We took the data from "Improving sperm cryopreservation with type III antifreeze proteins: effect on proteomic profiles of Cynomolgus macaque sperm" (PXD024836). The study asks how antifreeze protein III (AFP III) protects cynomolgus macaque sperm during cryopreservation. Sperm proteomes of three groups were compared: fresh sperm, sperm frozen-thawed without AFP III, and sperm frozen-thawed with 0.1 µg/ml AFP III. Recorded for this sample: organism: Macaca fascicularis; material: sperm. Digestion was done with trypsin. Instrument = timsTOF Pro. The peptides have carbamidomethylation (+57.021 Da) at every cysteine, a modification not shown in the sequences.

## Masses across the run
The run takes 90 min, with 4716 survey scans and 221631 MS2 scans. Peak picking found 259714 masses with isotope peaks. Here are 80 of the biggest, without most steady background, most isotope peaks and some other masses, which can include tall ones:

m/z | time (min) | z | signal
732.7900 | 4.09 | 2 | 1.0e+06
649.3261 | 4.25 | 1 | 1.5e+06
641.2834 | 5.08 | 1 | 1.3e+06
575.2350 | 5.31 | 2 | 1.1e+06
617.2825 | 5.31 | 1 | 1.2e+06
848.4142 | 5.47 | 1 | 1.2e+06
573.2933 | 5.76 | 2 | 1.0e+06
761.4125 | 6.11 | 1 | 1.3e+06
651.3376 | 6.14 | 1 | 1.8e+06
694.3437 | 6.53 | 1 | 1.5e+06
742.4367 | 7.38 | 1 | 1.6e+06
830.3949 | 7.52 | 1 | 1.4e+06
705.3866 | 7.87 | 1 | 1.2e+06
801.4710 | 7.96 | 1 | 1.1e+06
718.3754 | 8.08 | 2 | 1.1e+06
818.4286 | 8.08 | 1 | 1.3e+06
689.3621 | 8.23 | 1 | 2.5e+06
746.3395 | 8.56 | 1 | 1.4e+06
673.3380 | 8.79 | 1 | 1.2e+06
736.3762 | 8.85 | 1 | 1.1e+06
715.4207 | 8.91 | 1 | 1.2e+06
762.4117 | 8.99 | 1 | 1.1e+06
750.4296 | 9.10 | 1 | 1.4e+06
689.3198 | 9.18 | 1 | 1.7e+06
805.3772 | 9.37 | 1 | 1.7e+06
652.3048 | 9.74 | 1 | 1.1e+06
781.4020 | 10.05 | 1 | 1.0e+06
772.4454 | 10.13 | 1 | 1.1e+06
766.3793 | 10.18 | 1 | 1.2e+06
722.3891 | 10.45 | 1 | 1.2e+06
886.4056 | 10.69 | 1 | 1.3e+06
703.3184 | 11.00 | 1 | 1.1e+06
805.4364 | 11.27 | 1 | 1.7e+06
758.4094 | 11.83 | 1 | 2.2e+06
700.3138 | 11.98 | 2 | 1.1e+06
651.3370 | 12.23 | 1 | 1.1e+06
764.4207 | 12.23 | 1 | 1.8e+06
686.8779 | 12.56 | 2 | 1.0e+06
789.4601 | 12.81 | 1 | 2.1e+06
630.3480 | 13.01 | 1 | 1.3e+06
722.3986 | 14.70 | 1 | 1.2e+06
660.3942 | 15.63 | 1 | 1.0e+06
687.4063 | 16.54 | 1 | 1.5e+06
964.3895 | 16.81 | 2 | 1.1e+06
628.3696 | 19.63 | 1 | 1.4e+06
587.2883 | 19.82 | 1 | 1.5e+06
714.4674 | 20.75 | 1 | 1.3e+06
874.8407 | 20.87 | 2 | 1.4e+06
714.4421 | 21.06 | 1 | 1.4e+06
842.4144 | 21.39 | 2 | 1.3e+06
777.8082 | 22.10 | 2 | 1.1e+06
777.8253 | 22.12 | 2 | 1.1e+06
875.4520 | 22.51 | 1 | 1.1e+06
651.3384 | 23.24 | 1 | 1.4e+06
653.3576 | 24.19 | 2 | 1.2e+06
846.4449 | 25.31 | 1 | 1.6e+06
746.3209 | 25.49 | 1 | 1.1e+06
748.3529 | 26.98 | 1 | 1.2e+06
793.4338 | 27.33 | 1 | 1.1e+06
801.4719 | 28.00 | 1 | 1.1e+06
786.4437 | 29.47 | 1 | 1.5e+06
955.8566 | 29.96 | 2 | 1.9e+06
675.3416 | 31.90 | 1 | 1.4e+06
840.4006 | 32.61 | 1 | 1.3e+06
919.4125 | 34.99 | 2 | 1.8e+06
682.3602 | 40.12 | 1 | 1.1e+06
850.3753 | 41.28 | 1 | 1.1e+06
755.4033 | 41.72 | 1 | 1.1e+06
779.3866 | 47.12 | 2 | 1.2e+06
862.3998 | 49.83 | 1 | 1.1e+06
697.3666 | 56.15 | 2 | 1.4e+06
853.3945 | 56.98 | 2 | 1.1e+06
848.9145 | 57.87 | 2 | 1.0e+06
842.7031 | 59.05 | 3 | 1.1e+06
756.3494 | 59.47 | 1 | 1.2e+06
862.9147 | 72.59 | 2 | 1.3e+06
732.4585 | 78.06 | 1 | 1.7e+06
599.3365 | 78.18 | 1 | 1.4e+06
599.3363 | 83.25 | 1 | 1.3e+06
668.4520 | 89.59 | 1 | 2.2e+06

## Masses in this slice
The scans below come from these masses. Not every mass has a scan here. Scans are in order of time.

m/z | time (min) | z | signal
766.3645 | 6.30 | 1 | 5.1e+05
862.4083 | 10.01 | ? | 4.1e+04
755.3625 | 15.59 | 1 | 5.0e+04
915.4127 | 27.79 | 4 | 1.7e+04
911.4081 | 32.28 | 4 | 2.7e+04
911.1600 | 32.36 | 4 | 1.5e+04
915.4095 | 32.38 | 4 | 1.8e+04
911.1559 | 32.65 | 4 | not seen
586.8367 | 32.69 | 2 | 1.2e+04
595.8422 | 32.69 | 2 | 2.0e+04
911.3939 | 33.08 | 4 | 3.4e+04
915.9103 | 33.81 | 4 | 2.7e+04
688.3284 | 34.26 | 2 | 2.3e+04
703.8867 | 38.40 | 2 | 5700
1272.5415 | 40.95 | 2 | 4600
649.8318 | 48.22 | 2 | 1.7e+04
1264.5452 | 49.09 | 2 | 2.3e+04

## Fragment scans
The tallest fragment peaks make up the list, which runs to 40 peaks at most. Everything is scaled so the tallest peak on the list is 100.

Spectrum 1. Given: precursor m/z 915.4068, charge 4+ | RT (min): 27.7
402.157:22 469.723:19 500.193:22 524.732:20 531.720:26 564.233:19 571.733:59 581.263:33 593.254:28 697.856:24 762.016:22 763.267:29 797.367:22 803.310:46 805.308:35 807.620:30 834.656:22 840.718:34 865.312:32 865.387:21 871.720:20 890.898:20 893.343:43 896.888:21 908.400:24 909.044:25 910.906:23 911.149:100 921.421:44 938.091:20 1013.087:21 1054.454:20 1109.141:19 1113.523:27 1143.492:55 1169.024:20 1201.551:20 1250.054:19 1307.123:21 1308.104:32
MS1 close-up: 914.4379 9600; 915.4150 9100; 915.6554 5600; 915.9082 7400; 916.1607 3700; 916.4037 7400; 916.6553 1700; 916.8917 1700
Labelled peaks: nothing assigned
Top candidate: no reliable match

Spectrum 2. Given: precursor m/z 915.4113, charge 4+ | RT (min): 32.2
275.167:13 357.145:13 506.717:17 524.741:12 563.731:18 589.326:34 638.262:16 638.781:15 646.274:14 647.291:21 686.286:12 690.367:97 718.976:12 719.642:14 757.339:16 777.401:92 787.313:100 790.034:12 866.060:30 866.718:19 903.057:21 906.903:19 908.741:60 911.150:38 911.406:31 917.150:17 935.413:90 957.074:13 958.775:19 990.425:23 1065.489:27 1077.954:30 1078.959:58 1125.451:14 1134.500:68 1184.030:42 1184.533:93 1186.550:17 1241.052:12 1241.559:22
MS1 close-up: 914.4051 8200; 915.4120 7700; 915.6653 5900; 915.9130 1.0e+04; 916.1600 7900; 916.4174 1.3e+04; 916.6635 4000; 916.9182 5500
Labelled peaks:
275.17  y(2)
589.33  y(5)
690.37  y(6)
777.40  y(7)
1065.49  y(9)
647.29  y(11)++
1125.45  b(10)
990.43  b(26)+++
524.74  y(9)-NH3++
638.78  y(11)-NH3++
638.26  b(6)-H2O
911.15  prec-NH3++++
911.41  prec-NH3++++ isotope
Top candidate: CIHSSAM[Oxidation]PQN[Ammonia-loss]YQDSLGHEVIVNNQCSTNSLQK (prob. 15%) / CIHSSAM[Oxidation]PQ[Ammonia-loss]NYQDSLGHEVIVNNQCSTNSLQK (prob. 10%)

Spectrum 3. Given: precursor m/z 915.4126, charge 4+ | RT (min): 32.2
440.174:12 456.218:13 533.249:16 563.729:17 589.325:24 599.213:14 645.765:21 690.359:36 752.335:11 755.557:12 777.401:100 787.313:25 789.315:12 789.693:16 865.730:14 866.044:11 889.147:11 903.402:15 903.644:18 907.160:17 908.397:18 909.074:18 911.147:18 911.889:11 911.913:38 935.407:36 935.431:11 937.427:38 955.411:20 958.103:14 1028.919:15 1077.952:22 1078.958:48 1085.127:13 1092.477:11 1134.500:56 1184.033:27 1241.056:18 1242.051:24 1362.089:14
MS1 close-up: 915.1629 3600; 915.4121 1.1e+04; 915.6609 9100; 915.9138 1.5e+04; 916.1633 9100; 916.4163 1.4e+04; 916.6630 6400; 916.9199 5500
Labelled peaks: nothing assigned
Top candidate: unknown

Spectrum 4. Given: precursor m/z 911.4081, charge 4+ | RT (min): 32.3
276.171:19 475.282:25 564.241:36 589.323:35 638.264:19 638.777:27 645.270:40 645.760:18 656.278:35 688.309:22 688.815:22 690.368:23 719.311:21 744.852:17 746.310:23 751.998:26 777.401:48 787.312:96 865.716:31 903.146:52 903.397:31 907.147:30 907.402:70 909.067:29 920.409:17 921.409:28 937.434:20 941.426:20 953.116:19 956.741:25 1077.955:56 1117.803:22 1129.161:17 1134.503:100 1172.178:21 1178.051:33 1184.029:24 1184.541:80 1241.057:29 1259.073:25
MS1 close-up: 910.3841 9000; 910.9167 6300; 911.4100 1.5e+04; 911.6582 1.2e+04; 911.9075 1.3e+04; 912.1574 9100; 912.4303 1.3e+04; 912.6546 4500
Labelled peaks:
475.28  y(4)
589.32  y(5)
690.37  y(6)
777.40  y(7)
937.43  y(8)
638.78  y(11)++
688.31  y(12)++
744.85  y(13)++
1259.07  y(22)++
656.28  b(6)
787.31  b(7)
645.27  b(11)++
1077.96  b(19)++
1134.50  b(20)++
1184.03  b(21)++
1241.06  b(22)++
920.41  y(8)-NH3
638.26  b(6)-H2O
907.15  prec-NH3++++
688.82  y(12)++ isotope
907.40  prec-NH3++++ isotope
Top candidate: CIHSSAMPQNYQDSLGHEVIVNN[Ammonia-loss]QCSTNSLQK (prob. 20%) / CIHSSAMPQNYQDSLGHEVIVNNQ[Ammonia-loss]CSTNSLQK (prob. 15%) / CIHSSAMPQNYQDSLGHEVIVN[Ammonia-loss]NQCSTNSLQK (prob. 5%)

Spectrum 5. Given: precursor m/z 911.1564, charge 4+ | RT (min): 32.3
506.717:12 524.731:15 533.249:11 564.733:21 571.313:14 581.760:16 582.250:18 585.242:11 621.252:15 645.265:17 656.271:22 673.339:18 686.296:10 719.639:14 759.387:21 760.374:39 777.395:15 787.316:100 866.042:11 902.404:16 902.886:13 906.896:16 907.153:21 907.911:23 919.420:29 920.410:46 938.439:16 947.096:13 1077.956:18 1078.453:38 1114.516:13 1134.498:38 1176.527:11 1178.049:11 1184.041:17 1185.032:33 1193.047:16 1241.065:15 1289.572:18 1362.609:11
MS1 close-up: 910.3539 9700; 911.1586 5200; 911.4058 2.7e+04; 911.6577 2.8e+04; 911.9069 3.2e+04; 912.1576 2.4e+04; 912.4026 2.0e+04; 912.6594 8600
Labelled peaks: nothing assigned
Top candidate: no reliable match

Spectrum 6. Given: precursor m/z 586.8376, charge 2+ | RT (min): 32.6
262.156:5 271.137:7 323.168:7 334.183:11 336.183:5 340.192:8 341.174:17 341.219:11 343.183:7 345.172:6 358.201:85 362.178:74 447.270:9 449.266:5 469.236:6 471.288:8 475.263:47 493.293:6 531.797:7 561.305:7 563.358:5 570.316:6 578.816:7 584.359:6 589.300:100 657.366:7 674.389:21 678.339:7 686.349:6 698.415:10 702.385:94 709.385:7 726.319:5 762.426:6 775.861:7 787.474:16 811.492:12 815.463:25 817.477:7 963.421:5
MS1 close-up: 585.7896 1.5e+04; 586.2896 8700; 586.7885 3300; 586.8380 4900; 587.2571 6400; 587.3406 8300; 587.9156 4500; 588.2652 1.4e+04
Labelled peaks:
358.20  y(3)
471.29  y(4)
584.36  y(5)
698.42  y(6)
811.49  y(7)
362.18  b(3)
475.26  b(4)
589.30  b(5)
702.39  b(6)
815.46  b(7)
340.19  y(3)-H2O
341.17  y(3)-NH3
343.18  b(6)-NH3++
334.18  a(3)
561.31  a(5)
674.39  a(6)
787.47  a(7)
Top candidate: [Glu->pyro-Glu]-ELHINLIPNK (prob. 75%)

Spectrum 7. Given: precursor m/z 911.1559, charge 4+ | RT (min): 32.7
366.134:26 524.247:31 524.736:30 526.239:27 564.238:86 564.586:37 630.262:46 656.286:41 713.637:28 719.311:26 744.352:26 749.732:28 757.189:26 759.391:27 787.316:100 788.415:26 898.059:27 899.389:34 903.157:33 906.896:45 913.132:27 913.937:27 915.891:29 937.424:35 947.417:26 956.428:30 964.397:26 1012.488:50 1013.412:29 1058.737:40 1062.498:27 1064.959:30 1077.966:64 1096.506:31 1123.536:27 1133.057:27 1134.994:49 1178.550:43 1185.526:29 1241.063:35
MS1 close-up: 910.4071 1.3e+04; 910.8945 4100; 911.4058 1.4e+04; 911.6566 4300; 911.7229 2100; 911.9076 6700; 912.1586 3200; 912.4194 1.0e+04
Labelled peaks:
759.39  y(7)
524.25  y(9)++
1123.54  y(30)+++
656.29  b(6)
787.32  b(7)
1077.97  b(19)++
1241.06  b(22)++
906.90  prec-NH3++++
Top candidate: CIHSSAMPQNYQDSLGHEVIVNNQCST[Dehydrated]NSLQK (prob. 15%) / CIHSSAMPQNYQDSLGHEVIVNNQCSTNS[Dehydrated]LQK (prob. 10%) / CIHSSAMPQNYQDSLGHEVIVNNQCS[Dehydrated]TNSLQK (prob. 10%)

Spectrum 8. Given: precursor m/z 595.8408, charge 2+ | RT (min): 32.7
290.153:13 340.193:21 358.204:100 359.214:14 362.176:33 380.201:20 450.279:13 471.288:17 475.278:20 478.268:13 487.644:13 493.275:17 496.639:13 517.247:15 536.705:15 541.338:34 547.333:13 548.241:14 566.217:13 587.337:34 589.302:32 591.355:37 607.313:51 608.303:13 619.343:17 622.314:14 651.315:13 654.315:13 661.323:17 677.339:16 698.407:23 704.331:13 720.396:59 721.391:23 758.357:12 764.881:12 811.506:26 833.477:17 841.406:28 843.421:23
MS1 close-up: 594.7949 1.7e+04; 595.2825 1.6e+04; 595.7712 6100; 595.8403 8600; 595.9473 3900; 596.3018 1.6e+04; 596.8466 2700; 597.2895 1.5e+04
Labelled peaks:
358.20  y(3)
471.29  y(4)
698.41  y(6)
493.28  b(4)
607.31  b(5)
720.40  b(6)
833.48  b(7)
340.19  y(3)-H2O
362.18  b(3)-H2O
589.30  b(5)-H2O
Top candidate: ELHINLIPNK (prob. 98%)

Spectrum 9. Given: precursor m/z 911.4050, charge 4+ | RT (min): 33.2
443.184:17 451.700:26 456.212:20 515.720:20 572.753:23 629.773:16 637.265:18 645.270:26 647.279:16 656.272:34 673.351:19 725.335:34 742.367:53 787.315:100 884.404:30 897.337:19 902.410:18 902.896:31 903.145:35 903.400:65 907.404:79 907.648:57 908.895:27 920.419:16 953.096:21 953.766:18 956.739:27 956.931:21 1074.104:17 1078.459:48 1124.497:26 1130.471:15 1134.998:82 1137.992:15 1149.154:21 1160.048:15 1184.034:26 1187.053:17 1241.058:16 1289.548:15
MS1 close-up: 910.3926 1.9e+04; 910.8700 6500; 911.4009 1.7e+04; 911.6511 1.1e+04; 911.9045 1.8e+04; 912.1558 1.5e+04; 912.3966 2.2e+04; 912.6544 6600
Labelled peaks:
673.35  y(6)
920.42  y(8)
656.27  b(6)
787.32  b(7)
1289.55  b(11)
645.27  b(11)++
1184.03  b(21)++
1241.06  b(22)++
742.37  y(7)-H2O
902.41  y(8)-H2O
903.40  y(8)-NH3
451.70  y(8)-H2O++
572.75  y(10)-H2O++
629.77  y(11)-H2O++
Top candidate: CIHSSAMPQNYQDSLGHEVIVNNQCSTN[Ammonia-loss]SLQK (prob. 20%) / CIHSSAMPQNYQDSLGHEVIVNNQCSTNSLQ[Ammonia-loss]K (prob. 15%)

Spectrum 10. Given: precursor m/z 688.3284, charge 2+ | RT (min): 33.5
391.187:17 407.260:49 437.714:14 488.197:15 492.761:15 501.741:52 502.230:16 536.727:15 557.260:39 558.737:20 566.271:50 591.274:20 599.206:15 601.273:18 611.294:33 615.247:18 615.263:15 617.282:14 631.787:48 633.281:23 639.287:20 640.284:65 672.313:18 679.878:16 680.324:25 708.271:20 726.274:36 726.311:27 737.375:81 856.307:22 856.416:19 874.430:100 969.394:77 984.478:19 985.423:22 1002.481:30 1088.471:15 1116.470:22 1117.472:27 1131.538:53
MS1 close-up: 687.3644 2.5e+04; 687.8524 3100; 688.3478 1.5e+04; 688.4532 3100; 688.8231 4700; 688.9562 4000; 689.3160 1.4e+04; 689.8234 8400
Labelled peaks:
407.26  y(3)
737.38  y(6)
874.43  y(7)
437.71  y(7)++
1002.48  y(8)
501.74  y(8)++
1131.54  y(9)
566.27  y(9)++
631.79  y(10)++
502.23  b(4)
639.29  b(5)
726.31  b(6)
969.39  b(8)
1116.47  b(9)
558.74  b(9)++
856.42  y(7)-H2O
984.48  y(8)-H2O
557.26  y(9)-H2O++
611.29  a(5)
1088.47  a(9)
1117.47  b(9) isotope
Top candidate: LMEQHSQDFIK (prob. 99%)

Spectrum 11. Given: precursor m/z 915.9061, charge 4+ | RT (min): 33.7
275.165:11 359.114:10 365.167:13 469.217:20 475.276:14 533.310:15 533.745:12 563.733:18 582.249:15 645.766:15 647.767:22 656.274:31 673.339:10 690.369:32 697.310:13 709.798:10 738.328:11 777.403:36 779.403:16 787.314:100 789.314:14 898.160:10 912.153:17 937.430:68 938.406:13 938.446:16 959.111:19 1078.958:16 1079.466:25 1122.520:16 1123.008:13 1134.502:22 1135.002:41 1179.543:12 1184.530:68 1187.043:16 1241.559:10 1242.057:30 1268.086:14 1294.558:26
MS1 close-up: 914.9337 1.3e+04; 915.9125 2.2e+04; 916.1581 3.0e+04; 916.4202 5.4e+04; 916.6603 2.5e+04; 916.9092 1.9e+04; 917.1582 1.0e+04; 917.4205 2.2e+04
Labelled peaks:
275.17  y(2)
475.28  y(4)
690.37  y(6)
777.40  y(7)
937.43  y(8)
469.22  y(8)++
1179.54  y(10)
1294.56  y(11)
697.31  y(12)++
1122.52  y(20)++
1268.09  y(22)++
656.27  b(6)
787.31  b(7)
563.73  b(10)++
1134.50  b(20)++
1241.56  b(22)++
673.34  y(6)-NH3
1135.00  b(20)++ isotope
1242.06  b(22)++ isotope
Top candidate: CIHSSAMPQNYQDSLGHEVIVN[Deamidated]NQCSTNSLQK (prob. 80%) / CIHSSAMPQNYQDSLGHEVIVNN[Deamidated]QCSTNSLQK (prob. 5%)

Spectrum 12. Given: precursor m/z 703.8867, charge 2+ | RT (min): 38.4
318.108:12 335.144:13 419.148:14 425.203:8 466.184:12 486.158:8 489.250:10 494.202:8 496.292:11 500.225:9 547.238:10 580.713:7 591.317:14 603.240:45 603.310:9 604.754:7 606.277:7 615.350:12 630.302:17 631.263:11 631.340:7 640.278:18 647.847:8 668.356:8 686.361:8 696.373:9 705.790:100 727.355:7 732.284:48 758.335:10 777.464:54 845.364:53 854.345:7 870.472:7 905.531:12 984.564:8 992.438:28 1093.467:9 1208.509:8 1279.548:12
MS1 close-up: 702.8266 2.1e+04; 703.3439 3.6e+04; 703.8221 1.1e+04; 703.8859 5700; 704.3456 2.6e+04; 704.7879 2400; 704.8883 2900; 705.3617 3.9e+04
Labelled peaks:
496.29  y(4)
777.46  y(7)
630.30  b(6)
727.36  b(7)
603.31  y(11)-NH3++
Top candidate: IATSEQPIAALHR (prob. 75%)

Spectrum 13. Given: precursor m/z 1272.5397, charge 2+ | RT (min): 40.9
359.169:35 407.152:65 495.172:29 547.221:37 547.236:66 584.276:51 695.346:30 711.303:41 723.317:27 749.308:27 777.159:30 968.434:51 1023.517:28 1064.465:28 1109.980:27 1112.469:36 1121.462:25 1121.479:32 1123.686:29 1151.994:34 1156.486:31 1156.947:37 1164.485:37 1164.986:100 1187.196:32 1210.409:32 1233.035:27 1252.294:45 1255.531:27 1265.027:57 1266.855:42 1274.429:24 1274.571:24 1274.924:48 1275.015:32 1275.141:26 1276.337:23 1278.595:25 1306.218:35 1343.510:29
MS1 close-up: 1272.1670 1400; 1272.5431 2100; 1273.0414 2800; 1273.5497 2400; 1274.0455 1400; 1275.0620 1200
Labelled peaks:
547.24  y(5)
584.28  b(5)
968.43  b(9)
1164.49  b(20)++
1112.47  b(19)-NH3++
1164.99  b(20)++ isotope
Top candidate: FHLGEPEASTQFM[Oxidation]TQNYQDSPT (prob. 60%)

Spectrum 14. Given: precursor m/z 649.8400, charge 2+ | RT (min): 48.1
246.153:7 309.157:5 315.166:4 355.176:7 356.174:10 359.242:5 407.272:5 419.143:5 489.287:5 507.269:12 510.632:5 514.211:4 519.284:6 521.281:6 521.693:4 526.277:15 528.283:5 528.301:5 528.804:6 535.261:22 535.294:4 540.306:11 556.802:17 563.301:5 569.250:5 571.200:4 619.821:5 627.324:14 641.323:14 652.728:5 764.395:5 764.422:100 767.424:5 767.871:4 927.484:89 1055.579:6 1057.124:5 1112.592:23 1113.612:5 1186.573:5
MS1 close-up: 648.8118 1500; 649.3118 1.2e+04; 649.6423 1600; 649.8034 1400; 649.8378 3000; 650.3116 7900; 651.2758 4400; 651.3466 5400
Labelled peaks:
246.15  y(2)
764.42  y(6)
927.48  y(7)
1055.58  y(8)
1112.59  y(9)
556.80  y(9)++
535.26  b(4)
519.28  y(8)-H2O++
355.18  b(3)-NH3
507.27  a(4)
641.32  prec-NH3++
Top candidate: WGKYLYEIAR (prob. 99%)

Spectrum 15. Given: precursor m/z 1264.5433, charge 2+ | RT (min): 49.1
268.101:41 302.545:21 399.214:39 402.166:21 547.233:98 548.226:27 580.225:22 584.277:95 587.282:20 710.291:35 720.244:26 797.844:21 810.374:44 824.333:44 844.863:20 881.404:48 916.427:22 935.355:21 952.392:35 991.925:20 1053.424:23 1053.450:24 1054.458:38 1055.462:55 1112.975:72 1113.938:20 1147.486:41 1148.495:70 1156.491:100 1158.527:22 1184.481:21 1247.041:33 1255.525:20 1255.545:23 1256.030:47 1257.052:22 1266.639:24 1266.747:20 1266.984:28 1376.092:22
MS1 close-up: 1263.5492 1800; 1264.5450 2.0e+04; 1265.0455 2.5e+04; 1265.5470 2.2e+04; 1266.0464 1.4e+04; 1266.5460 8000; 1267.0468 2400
Labelled peaks:
547.23  y(5)
710.29  y(6)
824.33  y(7)
952.39  y(8)
1053.45  y(9)
1184.48  y(10)
584.28  b(5)
810.37  b(7)
881.40  b(8)
1055.46  b(18)++
1112.98  b(19)++
1156.49  b(20)++
935.36  y(8)-NH3
1147.49  b(20)-H2O++
1255.55  prec-H2O++
1256.03  prec-NH3++
Top candidate: FHLGEPEASTQFMTQNYQDSPT (prob. 99%)

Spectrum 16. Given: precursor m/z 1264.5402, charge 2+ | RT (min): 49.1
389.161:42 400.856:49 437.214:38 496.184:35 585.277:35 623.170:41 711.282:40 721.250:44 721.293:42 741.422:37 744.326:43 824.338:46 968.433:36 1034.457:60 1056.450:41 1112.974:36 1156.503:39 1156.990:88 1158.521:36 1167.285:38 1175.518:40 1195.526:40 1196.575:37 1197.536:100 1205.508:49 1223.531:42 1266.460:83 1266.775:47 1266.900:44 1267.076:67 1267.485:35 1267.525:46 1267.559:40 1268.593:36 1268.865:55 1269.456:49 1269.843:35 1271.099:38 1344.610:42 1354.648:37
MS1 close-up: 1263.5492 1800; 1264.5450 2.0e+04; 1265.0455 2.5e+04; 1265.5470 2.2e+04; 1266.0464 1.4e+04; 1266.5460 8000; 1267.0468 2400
Same precursor as scan 15 and at about the same time. Shared peaks include that scan's b(19)++, b(20)++ and y(7).
Labelled peaks:
824.34  y(7)
968.43  b(9)
1197.54  b(11)
1344.61  b(12)
1112.97  b(19)++
1156.50  b(20)++
Top candidate: FHLGEPEASTQFMTQNYQDSPT (prob. 85%)

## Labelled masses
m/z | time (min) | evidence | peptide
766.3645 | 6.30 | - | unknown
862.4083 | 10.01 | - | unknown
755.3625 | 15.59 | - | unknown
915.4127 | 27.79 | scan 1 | unknown
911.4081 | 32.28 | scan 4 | CIHSSAMPQNYQDSLGHEVIVNN[Ammonia-loss]QCSTNSLQK (only a guess)
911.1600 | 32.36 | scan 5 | unknown
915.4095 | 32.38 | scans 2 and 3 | CIHSSAM[Oxidation]PQN[Ammonia-loss]YQDSLGHEVIVNNQCSTNSLQK (only a guess)
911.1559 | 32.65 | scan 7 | CIHSSAMPQNYQDSLGHEVIVNNQCST[Dehydrated]NSLQK (only a guess)
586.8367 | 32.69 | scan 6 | [Glu->pyro-Glu]-ELHINLIPNK (uncertain)
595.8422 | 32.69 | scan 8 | ELHINLIPNK
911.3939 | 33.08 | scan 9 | CIHSSAMPQNYQDSLGHEVIVNNQCSTN[Ammonia-loss]SLQK (only a guess)
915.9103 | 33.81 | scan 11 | CIHSSAMPQNYQDSLGHEVIVN[Deamidated]NQCSTNSLQK (site uncertain)
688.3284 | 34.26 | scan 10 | LMEQHSQDFIK
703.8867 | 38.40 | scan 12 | IATSEQPIAALHR (uncertain)
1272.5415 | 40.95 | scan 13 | FHLGEPEASTQFM[Oxidation]TQNYQDSPT (uncertain)
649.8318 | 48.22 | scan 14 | WGKYLYEIAR
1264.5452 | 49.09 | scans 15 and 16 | FHLGEPEASTQFMTQNYQDSPT